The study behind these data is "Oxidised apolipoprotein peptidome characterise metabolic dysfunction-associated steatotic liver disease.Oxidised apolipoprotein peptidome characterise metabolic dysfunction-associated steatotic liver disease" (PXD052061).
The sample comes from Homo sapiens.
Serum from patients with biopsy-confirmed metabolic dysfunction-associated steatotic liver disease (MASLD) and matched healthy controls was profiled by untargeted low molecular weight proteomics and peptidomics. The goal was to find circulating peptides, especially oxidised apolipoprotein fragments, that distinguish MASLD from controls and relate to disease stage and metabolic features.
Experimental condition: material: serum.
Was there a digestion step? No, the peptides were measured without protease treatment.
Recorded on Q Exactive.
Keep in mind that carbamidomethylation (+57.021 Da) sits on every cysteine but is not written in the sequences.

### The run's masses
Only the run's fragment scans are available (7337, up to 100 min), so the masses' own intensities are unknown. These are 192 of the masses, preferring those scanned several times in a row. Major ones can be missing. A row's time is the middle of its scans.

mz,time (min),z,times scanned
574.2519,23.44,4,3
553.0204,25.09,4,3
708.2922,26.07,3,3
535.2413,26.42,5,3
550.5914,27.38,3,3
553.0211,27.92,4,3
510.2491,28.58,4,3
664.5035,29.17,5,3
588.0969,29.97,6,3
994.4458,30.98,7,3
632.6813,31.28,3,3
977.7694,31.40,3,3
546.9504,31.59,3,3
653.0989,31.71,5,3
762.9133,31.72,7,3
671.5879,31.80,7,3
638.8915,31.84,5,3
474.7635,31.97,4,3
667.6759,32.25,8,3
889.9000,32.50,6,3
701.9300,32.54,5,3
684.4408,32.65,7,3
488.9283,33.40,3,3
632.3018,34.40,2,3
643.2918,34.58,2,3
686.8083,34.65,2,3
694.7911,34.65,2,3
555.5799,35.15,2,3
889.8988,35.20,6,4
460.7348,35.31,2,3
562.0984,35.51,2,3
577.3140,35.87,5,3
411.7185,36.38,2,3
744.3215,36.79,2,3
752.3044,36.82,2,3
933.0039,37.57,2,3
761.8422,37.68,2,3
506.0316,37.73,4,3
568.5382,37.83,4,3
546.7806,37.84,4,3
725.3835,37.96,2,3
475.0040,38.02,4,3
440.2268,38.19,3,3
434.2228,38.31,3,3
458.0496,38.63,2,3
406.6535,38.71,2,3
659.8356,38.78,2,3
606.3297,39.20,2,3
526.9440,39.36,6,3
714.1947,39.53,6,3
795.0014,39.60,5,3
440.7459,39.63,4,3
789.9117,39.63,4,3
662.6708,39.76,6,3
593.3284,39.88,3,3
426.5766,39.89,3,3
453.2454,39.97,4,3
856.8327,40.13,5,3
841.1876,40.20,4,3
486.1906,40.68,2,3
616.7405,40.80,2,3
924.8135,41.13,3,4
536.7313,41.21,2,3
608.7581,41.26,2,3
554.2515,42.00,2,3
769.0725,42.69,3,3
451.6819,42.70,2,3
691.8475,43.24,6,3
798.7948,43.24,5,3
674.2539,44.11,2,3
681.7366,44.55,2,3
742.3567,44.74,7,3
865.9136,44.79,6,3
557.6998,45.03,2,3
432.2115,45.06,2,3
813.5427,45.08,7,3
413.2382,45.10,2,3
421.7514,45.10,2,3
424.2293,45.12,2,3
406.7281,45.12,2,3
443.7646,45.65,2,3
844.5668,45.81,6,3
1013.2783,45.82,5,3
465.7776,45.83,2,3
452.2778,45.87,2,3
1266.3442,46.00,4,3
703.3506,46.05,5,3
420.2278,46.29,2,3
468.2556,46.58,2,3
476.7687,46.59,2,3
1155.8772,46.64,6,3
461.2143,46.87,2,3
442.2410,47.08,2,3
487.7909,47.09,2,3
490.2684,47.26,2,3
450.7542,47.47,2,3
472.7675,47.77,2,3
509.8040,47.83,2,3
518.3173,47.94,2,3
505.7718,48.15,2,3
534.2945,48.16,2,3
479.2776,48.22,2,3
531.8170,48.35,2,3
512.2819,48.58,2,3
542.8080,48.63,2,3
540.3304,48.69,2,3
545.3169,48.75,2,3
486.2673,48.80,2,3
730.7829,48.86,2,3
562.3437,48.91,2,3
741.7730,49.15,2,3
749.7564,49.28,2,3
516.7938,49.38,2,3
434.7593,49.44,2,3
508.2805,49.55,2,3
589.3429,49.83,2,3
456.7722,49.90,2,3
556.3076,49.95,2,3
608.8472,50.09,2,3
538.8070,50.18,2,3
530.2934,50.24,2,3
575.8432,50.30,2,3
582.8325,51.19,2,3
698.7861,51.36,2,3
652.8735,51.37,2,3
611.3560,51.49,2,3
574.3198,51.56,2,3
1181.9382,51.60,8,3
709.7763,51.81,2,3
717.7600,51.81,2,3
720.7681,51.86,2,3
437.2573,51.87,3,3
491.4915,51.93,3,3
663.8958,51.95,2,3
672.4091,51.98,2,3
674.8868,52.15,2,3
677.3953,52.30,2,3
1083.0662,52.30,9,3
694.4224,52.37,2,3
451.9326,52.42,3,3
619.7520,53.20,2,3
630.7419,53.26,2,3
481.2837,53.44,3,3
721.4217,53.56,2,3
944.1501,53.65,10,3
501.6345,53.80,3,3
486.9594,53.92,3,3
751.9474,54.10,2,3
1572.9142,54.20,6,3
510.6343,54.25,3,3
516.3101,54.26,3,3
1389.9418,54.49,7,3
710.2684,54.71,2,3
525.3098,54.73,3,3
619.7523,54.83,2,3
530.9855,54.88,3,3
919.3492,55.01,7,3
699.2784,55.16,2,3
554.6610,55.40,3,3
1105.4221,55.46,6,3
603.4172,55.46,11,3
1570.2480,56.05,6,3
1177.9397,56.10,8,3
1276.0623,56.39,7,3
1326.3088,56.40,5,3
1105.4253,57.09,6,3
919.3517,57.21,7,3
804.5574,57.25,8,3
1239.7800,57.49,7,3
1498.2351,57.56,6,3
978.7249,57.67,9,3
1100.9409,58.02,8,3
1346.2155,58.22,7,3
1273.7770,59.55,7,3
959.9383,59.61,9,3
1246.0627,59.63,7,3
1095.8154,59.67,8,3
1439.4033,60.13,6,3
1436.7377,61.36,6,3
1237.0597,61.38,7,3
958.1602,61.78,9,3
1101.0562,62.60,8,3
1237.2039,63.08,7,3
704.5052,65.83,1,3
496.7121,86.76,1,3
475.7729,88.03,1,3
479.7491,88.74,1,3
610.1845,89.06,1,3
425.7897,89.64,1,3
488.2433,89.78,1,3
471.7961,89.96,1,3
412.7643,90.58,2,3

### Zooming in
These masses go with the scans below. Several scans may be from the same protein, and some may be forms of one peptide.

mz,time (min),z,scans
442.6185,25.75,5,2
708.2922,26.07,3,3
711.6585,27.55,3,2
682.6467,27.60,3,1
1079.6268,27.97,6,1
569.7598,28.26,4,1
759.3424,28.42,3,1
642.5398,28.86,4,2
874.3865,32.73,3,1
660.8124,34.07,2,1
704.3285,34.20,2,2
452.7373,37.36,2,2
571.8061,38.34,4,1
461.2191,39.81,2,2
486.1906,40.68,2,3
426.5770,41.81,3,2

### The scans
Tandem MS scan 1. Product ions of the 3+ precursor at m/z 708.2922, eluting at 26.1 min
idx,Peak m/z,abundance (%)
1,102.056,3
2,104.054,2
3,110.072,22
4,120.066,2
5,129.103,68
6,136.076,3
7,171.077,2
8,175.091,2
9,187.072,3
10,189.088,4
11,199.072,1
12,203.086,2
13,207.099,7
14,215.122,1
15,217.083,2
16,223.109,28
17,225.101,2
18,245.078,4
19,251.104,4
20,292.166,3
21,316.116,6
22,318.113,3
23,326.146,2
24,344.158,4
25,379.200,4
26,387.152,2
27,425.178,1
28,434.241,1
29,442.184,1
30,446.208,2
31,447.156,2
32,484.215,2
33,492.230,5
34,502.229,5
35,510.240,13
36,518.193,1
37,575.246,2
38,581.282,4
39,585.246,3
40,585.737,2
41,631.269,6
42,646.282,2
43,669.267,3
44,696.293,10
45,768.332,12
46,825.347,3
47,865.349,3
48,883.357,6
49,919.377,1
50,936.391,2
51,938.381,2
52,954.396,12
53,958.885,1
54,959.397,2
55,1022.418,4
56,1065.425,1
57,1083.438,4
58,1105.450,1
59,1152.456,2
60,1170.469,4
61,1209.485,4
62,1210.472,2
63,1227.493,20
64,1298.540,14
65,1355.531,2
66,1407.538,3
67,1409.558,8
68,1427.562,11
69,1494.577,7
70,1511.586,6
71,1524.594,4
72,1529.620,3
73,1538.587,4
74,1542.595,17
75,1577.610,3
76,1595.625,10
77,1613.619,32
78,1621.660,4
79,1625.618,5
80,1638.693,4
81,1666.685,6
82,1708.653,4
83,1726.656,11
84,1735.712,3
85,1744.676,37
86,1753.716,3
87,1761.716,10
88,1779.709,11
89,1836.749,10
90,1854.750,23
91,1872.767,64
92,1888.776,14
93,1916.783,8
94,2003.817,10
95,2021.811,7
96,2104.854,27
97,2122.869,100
Leading candidate: SYKMADEAGSEADHEGTHST
Chance of being right: 0.99
Also possible: none
Source protein: Fibrinogen alpha chain (FGA, P02671)
Assigned peaks: y1-H2O = 102.056; Imm-M = 104.054; Imm-H = 110.072; y1 = 120.066; Imm-Y = 136.076; internal MA-CO = 175.091; internal AD = 187.072; y2-H2O = 189.088; internal SE-H2O = 199.072; internal MA = 203.086; y2 = 207.099; internal SE = 217.083; y4++ = 223.109; internal HS = 225.101; internal DE = 245.078; b2 = 251.104; internal YK = 292.166; internal ADE = 316.116; internal MAD = 318.113; y3-H2O = 326.146; y3 = 344.158; b3 = 379.200; internal ADEA = 387.152; internal HEGT = 425.178; y8++ = 442.184; internal KMAD = 446.208; internal MADE = 447.156; y5-H2O = 484.215; b4-H2O = 492.230; y5 = 502.229; b4 = 510.240; b5 = 581.282; b11++ = 585.246; y11++ = 585.737; y6 = 631.269; b13-H2O++ = 669.267; y7 = 768.332; b7 = 825.347; y8-H2O = 865.349; y8 = 883.357; b9-NH3 = 936.391; y9 = 954.396; b18++ = 958.885; b10-H2O = 1022.418; y10-H2O = 1065.425; y10 = 1083.438; b11-NH3 = 1152.456; y11 = 1170.469; y12-H2O = 1209.485; y12 = 1227.493; y13 = 1298.540; b13 = 1355.531; y14-H2O = 1409.558; y14 = 1427.562; y15-H2O = 1524.594; y15 = 1542.595; y16-H2O = 1595.625; y16 = 1613.619; b15 = 1621.660; y17-H2O = 1726.656; y17 = 1744.676; b17-H2O = 1761.716; b17 = 1779.709; y18-H2O = 1854.750; y18 = 1872.767; a18 = 1888.776; b18 = 1916.783; b19 = 2003.817; precursor = 2122.869

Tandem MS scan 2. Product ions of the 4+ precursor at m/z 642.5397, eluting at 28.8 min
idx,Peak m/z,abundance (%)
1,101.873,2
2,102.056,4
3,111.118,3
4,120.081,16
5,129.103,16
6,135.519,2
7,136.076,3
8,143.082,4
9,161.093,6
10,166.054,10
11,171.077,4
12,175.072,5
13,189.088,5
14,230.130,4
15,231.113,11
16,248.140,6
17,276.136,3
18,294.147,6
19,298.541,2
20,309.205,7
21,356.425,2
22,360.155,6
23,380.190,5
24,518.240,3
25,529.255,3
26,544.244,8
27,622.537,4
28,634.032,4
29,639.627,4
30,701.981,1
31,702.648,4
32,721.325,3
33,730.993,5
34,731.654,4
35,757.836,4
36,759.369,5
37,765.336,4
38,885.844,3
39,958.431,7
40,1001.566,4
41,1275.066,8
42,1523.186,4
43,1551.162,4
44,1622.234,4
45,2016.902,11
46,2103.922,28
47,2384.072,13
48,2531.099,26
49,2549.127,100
Leading candidate: QFTSSTSYNRGDSTFESKSYKM(ox)
Chance of being right: 0.90
Also possible: none
Source protein: Fibrinogen alpha chain (FGA, P02671)
Assigned peaks: Imm-E = 102.056; Imm-F = 120.081; Imm-Y = 136.076; y1 = 166.054; a2 = 248.140; b2 = 276.136; y2 = 294.147; b3-NH3 = 360.155; y6++ = 380.190; y8++ = 518.240; y4 = 544.244; y18+++ = 701.981; b7-H2O = 721.325; y19+++ = 730.993; b14-H2O++ = 757.836; y6 = 759.369; y16++ = 958.431; y17 = 2016.902; y18 = 2103.922; b21-H2O = 2384.072

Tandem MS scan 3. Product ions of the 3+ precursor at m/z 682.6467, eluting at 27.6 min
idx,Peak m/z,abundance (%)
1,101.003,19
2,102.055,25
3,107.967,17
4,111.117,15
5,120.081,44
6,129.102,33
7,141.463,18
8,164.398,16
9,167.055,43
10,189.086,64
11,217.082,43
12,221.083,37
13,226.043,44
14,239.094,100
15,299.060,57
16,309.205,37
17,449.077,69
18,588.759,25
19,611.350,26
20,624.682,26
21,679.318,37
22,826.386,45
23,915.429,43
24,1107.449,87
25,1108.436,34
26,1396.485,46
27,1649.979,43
Leading candidate: SETESRGSESGIFTNTKES
Chance of being right: 0.60
Also possible: none
Source protein: Fibrinogen alpha chain (FGA, P02671), if the peptide is right
Assigned peaks: Imm-E = 102.055; Imm-F = 120.081; a2 = 189.086; b2 = 217.082; y6 = 679.318; y7 = 826.386; y17++ = 915.429; b11 = 1107.449

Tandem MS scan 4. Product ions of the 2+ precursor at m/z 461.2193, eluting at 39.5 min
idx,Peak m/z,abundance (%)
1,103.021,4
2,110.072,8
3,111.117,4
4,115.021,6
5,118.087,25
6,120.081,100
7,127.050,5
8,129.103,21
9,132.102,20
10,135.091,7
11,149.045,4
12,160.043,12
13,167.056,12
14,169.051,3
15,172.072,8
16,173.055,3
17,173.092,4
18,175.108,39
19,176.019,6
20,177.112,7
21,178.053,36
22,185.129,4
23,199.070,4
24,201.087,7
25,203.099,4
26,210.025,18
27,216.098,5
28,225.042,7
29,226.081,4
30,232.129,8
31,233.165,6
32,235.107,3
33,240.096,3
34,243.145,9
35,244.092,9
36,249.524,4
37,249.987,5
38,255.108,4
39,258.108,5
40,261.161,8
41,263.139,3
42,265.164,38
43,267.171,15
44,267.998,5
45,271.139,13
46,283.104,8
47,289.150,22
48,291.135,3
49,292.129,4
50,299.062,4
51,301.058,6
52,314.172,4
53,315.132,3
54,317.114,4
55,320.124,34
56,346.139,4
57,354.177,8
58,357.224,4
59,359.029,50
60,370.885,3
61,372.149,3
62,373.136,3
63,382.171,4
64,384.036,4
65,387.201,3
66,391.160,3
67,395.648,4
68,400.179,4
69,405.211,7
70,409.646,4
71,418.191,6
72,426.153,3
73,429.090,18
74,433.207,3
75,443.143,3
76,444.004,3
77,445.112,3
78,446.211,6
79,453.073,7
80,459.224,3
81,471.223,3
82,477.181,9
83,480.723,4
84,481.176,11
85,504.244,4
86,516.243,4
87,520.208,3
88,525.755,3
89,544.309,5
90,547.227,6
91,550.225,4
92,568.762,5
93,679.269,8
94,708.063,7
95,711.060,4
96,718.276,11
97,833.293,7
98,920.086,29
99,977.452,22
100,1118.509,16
Leading candidate: GDFLAEGGGV
Chance of being right: 0.99
Also possible: none
Source protein: Fibrinogen alpha chain (FGA, P02671)
Assigned peaks: y1 = 118.087; Imm-F = 120.081; internal GGG = 172.072; b2 = 173.055; y2 = 175.108; internal EGG-H2O = 226.081; y3 = 232.129; internal AEG-H2O = 240.096; internal EGG = 244.092; internal AEG = 258.108; y4-H2O = 271.139; y4 = 289.150; a3 = 292.129; internal LAE = 314.172; internal AEGG = 315.132; b3 = 320.124; y5-H2O = 400.179; a4 = 405.211; y5 = 418.191; b4 = 433.207; y6-H2O = 471.223; b5 = 504.244

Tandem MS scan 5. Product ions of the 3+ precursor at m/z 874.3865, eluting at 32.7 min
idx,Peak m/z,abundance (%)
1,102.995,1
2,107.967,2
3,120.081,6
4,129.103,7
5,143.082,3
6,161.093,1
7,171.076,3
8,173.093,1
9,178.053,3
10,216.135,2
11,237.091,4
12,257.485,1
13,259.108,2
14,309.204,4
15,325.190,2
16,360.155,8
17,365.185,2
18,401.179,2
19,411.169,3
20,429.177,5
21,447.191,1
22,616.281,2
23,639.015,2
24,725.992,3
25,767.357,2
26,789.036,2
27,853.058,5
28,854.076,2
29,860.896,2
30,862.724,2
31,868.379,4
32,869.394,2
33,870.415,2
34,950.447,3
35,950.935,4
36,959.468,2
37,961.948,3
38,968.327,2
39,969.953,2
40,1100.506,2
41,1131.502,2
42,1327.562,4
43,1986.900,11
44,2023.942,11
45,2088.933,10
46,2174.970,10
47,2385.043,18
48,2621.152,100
Leading candidate: (pyro)-QFTSSTSYNRGDSTFESKSYKM(ox)A
Chance of being right: 0.90
Also possible: none
Source protein: Fibrinogen alpha chain (FGA, P02671)
Assigned peaks: Imm-F = 120.081; y2-CH4SO = 173.093; y2 = 237.091; b2 = 259.108; b3 = 360.155; y3 = 365.185; b4-H2O = 429.177; b4 = 447.191; precursor-CH4SO+++ = 853.058; precursor-H2O+++ = 868.379; y16++ = 950.447; y8 = 959.468; y20++ = 1131.502; b12 = 1327.562; y17 = 1986.900; y18-CH4SO = 2023.942; y19 = 2174.970; b21 = 2385.043; precursor = 2621.152

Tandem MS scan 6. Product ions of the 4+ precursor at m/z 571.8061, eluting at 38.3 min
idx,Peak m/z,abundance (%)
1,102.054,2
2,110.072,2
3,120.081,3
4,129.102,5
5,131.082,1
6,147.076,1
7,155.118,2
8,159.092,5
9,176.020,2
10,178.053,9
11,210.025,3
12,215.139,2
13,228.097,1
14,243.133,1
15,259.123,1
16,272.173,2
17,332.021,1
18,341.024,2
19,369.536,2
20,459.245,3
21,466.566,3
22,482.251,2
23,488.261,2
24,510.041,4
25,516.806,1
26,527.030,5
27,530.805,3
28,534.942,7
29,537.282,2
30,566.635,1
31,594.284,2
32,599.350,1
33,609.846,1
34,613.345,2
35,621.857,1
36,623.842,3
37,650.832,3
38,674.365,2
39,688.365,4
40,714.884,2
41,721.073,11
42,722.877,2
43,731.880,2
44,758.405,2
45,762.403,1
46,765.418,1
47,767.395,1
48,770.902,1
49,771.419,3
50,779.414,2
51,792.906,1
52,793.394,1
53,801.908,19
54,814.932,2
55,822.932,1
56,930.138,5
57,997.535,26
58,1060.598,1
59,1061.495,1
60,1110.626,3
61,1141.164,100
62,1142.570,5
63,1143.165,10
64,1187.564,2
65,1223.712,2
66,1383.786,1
Leading candidate: LEEKGPMFELLPGESNKIPR
Chance of being right: 0.90
Also possible: none
Source protein: Serglycin (SRGN, P10124)
Assigned peaks: Imm-E = 102.054; Imm-F = 120.081; a2 = 215.139; b2 = 243.133; y2 = 272.173; y9 = 997.535; b9 = 1061.495; y10 = 1110.626; y11 = 1223.712

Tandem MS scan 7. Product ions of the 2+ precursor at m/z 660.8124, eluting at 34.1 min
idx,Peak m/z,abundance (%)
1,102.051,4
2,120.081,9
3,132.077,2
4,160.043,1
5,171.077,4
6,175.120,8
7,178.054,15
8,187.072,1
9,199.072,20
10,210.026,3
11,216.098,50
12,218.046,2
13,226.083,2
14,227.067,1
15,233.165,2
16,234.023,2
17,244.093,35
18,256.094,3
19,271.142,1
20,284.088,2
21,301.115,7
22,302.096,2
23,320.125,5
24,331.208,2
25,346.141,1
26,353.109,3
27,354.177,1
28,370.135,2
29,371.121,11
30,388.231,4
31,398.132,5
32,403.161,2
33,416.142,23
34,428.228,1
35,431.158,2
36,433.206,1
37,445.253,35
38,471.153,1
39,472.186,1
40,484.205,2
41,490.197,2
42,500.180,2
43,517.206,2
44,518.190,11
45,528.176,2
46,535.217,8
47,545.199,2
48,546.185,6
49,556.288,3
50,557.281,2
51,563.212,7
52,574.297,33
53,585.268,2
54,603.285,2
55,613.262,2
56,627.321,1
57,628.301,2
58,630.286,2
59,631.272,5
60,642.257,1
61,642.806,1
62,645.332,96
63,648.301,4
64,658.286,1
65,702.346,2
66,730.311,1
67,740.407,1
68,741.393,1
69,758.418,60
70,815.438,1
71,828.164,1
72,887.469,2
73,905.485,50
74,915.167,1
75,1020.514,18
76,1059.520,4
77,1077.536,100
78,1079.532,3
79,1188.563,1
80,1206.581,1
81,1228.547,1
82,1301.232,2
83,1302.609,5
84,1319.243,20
Leading candidate: GEGDFLAGEGGVRG
Chance of being right: 0.60
Also possible: GEGDFLAEGGGVRG (0.15)
These differ by one swap of neighbours.
Assigned peaks (top candidate): Imm-F = 120.081; b2 = 187.072; a3 = 216.098; b3-H2O = 226.083; b3 = 244.093; internal EGD-H2O = 284.088; internal GEGG = 301.115; internal EGD = 302.096; internal GDF = 320.125; y3 = 331.208; y4 = 388.231; y5-NH3 = 428.228; internal GDFL = 433.206; y5 = 445.253; y6-H2O = 556.288; y6 = 574.297; y9 = 815.438; y11-H2O = 1059.520; y11 = 1077.536

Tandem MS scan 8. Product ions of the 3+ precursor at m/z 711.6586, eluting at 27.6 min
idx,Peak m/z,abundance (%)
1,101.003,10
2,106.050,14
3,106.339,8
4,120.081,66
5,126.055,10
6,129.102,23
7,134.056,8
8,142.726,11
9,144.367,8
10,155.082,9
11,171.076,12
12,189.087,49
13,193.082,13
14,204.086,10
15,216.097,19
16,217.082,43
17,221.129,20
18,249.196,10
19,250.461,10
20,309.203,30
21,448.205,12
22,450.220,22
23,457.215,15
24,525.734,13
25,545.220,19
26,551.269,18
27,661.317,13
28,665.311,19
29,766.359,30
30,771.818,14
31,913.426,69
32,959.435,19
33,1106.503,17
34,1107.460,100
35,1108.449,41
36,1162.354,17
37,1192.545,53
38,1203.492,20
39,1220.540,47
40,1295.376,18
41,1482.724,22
Leading candidate: SETESRGSESGIFTNTKESS
Chance of being right: 0.90
Also possible: none
Source protein: Fibrinogen alpha chain (FGA, P02671)
Assigned peaks: y1 = 106.050; Imm-F = 120.081; a2 = 189.087; y2 = 193.082; internal TN = 216.097; b2 = 217.082; y4 = 450.220; y8++ = 457.215; y5 = 551.269; y6 = 665.311; y7 = 766.359; y8 = 913.426; b11 = 1107.460; a12 = 1192.545; b12 = 1220.540

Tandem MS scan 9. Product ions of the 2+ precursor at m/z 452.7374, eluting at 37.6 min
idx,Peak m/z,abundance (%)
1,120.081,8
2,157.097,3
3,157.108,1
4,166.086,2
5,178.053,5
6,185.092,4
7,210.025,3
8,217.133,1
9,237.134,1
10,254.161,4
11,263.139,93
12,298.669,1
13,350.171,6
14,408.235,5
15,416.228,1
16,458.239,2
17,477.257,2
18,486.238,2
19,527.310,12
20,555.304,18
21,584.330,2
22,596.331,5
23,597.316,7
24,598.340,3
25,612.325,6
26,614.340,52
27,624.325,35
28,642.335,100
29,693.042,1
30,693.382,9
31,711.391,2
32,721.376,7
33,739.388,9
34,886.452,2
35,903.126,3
Leading candidate: RPPGFSPF
Chance of being right: 0.90
Also possible: none
Source protein: Kininogen-1 (KNG1, P01042)
Assigned peaks: Imm-F = 120.081; internal SP-CO = 157.097; y1 = 166.086; internal SP = 185.092; b2-NH3 = 237.134; b2 = 254.161; y2 = 263.139; y3 = 350.171; b4 = 408.235; internal PPGFS = 486.238; a5 = 527.310; b5 = 555.304; a6 = 614.340; b6-H2O = 624.325; b6 = 642.335; a7 = 711.391; b7-H2O = 721.376; b7 = 739.388

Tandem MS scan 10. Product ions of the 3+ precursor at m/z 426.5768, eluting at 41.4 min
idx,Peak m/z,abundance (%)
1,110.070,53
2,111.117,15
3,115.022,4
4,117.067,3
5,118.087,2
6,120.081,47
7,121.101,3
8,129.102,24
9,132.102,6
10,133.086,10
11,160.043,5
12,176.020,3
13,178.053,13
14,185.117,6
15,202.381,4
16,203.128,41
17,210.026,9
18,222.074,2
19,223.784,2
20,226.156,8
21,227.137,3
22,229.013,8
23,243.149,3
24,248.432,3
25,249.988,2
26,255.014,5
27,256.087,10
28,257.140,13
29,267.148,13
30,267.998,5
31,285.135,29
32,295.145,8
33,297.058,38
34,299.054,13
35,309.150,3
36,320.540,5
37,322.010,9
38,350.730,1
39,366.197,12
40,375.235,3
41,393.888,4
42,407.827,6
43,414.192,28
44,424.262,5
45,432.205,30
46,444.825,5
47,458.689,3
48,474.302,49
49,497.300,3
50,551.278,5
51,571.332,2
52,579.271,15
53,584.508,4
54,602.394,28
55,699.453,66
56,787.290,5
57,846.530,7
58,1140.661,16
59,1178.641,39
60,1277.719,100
Leading candidate: HFFFPKSRIV
Chance of being right: 0.98
Also possible: none
Source protein: Clusterin (CLU, P10909)
Assigned peaks: Imm-H = 110.070; y1 = 118.087; Imm-F = 120.081; internal PK = 226.156; a2 = 257.140; internal FF-CO = 267.148; b2 = 285.135; internal FF = 295.145; b3-H2O = 414.192; b3 = 432.205; y4 = 474.302; y8++ = 497.300; a4 = 551.278; b4 = 579.271; y5 = 602.394; y6 = 699.453; y7 = 846.530; y9 = 1140.661; precursor = 1277.719

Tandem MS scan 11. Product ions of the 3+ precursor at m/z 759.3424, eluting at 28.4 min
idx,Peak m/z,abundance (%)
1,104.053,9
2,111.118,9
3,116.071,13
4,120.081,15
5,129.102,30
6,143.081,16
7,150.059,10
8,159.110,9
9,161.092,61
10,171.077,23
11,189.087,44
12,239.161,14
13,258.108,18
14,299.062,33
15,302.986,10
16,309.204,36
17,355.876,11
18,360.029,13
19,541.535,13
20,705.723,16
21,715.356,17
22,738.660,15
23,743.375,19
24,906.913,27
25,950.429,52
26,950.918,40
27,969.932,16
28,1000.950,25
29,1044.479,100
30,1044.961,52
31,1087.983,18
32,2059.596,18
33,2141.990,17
Leading candidate: TSSTSYNRGDSTFESKSYKM
Chance of being right: 0.90
Also possible: none
Source protein: Fibrinogen alpha chain (FGA, P02671)
Assigned peaks: Imm-M = 104.053; Imm-F = 120.081; y1 = 150.059; a2 = 161.092; b2-H2O = 171.077; b2 = 189.087; b3-H2O = 258.108; y6 = 743.375; y15++ = 906.913; y16++ = 950.429; y17++ = 1000.950; y18++ = 1044.479; y19++ = 1087.983

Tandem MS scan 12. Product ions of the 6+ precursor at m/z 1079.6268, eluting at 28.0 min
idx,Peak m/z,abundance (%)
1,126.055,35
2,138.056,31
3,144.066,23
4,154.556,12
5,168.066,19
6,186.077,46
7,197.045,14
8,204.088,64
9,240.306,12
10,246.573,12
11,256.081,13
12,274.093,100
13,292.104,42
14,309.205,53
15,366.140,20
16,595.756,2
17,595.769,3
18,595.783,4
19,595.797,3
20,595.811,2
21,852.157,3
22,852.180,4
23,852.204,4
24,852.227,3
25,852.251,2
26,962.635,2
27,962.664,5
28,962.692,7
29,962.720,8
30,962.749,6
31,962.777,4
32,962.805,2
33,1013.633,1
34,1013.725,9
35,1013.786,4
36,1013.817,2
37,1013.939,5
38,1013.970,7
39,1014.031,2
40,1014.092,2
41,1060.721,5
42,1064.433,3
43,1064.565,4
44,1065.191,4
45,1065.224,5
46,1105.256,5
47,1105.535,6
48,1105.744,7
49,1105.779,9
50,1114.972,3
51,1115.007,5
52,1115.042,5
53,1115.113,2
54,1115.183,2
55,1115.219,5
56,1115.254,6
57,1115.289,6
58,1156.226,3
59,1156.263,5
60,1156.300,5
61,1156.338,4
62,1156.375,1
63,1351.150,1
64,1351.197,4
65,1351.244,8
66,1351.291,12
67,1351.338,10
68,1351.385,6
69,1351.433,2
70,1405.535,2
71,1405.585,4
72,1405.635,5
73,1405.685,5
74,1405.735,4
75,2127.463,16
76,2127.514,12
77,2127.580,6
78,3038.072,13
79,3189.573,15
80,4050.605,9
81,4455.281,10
Leading candidate: not identified

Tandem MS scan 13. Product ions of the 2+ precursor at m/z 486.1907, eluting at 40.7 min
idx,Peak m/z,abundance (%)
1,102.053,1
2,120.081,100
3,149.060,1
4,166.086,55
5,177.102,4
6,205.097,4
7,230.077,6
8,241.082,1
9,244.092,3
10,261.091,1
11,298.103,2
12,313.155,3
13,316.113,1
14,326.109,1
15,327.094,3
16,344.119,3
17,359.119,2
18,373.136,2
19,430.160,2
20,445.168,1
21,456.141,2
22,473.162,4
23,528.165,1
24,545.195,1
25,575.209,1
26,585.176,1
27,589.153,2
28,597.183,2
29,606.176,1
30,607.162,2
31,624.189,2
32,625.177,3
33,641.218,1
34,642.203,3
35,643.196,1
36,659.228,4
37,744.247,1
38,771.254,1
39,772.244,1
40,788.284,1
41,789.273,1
Leading candidate: NDNEEGFF
Chance of being right: 0.85
Also possible: none
Source protein: Fibrinogen beta chain (FGB, P02675)
Assigned peaks: Imm-E = 102.053; Imm-F = 120.081; y1 = 166.086; internal GF-CO = 177.102; internal GF = 205.097; b2 = 230.077; internal NE = 244.092; internal EEG-H2O = 298.103; y2 = 313.155; internal EEG = 316.113; b3-H2O = 326.109; b3-NH3 = 327.094; b3 = 344.119; internal DNE = 359.119; internal NEE = 373.136; a4 = 445.168; b4-NH3 = 456.141; b4 = 473.162; b5-NH3 = 585.176; b6-H2O = 641.218; b6-NH3 = 642.203; b6 = 659.228; b7-H2O = 788.284; b7-NH3 = 789.273

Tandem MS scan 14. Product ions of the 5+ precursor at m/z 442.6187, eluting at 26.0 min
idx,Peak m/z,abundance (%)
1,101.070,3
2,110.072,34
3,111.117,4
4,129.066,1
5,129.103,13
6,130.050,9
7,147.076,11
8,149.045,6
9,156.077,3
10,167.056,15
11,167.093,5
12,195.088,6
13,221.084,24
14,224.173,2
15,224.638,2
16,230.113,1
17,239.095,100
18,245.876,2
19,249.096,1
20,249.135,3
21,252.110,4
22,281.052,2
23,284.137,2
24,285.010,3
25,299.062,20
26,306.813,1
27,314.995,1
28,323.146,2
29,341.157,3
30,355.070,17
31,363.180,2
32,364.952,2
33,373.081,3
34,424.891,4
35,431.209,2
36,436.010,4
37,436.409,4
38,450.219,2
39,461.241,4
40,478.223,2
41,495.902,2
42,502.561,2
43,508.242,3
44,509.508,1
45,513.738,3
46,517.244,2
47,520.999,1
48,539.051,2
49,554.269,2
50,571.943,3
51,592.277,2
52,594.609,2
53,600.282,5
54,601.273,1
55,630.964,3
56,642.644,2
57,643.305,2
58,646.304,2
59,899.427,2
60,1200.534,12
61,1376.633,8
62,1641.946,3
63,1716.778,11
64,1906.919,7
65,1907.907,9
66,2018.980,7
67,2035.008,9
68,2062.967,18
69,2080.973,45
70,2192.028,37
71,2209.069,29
Leading candidate: KHNLGHGHKHERDQGHGHQ
Chance of being right: 0.90
Also possible: none
Source protein: Kininogen-1 (KNG1, P01042)
Assigned peaks: Imm-Q = 101.070; Imm-H = 110.072; y1-H2O = 129.066; y1-NH3 = 130.050; y1 = 147.076; b2-NH3 = 249.135; internal GHG = 252.110; y2 = 284.137; y3-H2O = 323.146; y3 = 341.157; b3-NH3 = 363.180; y4 = 478.223; y13+++ = 508.242; b17+++ = 642.644; y10 = 1200.534; y15 = 1716.778; b17-H2O = 1907.907; a18 = 2035.008; b18 = 2062.967; y18 = 2080.973; precursor = 2209.069

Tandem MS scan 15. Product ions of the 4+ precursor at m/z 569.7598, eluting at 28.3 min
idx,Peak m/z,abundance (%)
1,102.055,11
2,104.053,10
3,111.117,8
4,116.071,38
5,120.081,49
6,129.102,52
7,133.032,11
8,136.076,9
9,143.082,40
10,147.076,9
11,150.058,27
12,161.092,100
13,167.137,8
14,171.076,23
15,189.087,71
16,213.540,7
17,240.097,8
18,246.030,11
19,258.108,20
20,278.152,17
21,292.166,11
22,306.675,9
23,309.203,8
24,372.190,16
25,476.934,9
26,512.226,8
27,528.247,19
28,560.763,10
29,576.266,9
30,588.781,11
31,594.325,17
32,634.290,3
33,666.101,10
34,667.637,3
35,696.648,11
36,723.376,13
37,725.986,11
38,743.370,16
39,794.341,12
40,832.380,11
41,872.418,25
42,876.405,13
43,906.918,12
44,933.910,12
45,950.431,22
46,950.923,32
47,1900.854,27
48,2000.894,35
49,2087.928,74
Same neutral mass as scan 11, at another charge and at about the same time. The peaks in common include that scan's b2, y1, y6, y15++ and y16++.
Leading candidate: TSSTSYNRGDSTFESKSYKM
Chance of being right: 0.99
Also possible: none
Source protein: Fibrinogen alpha chain (FGA, P02671)
Assigned peaks: Imm-E = 102.055; Imm-M = 104.053; Imm-F = 120.081; Imm-Y = 136.076; y1 = 150.058; a2 = 161.092; b2-H2O = 171.076; b2 = 189.087; b3-H2O = 258.108; y2 = 278.152; internal YK = 292.166; y6++ = 372.190; y4 = 528.247; y9++ = 560.763; y17+++ = 667.637; y18+++ = 696.648; y6 = 743.370; y7 = 872.418; y15++ = 906.918; y16++ = 950.431; y17 = 2000.894; y18 = 2087.928

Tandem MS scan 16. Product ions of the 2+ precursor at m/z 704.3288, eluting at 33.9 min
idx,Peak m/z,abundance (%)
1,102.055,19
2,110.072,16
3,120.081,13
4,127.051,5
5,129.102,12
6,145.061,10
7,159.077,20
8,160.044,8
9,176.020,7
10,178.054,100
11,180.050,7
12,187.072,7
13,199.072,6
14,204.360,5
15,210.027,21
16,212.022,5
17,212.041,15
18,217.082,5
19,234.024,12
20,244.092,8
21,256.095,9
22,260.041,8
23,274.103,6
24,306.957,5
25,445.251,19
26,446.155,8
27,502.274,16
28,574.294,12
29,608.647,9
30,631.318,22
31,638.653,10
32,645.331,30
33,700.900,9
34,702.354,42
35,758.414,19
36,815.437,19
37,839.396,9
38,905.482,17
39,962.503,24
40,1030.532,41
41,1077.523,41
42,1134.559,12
Leading candidate: SGEGDFLAEGGGVRG
Chance of being right: 0.99
Also possible: none
Source protein: Fibrinogen alpha chain (FGA, P02671)
Assigned peaks: Imm-E = 102.055; Imm-F = 120.081; b2-H2O = 127.051; b2 = 145.061; internal GEG = 244.092; b3-H2O = 256.095; b3 = 274.103; y5 = 445.251; b5 = 446.155; y6 = 502.274; y7 = 631.318; y8 = 702.354; y9 = 815.437; y10 = 962.503; y11 = 1077.523; y12 = 1134.559

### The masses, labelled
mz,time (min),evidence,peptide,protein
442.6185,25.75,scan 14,KHNLGHGHKHERDQGHGHQ,KNG1
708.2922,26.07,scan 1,SYKMADEAGSEADHEGTHST,FGA
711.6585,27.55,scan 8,SETESRGSESGIFTNTKESS,FGA
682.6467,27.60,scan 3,SETESRGSESGIFTNTKES (uncertain),"FGA, if the peptide is right"
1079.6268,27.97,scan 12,not assigned,-
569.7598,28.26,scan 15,TSSTSYNRGDSTFESKSYKM,FGA
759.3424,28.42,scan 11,TSSTSYNRGDSTFESKSYKM,FGA
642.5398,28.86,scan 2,QFTSSTSYNRGDSTFESKSYKM(ox),FGA
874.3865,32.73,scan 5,(pyro)-QFTSSTSYNRGDSTFESKSYKM(ox)A,FGA
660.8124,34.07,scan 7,GEGDFLAGEGGVRG (uncertain),-
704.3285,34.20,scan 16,SGEGDFLAEGGGVRG,FGA
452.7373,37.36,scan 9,RPPGFSPF,KNG1
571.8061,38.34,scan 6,LEEKGPMFELLPGESNKIPR,SRGN
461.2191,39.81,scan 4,GDFLAEGGGV,FGA
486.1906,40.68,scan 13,NDNEEGFF,FGB
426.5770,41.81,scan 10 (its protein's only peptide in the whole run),HFFFPKSRIV,CLU (rests on one peptide)

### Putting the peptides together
- Scans 1, 2, 4, 5, 8, 11, 15 and 16: 7 peptides of Fibrinogen alpha chain (FGA, P02671). These scans cover residues 22-36, 542-561 and 582-619 of its 866 residues. Scan 3 may belong here too.
- Scans 9 and 14: 2 peptides of Kininogen-1 (KNG1, P01042). These scans cover residues 381-388 and 438-456 of its 644 residues.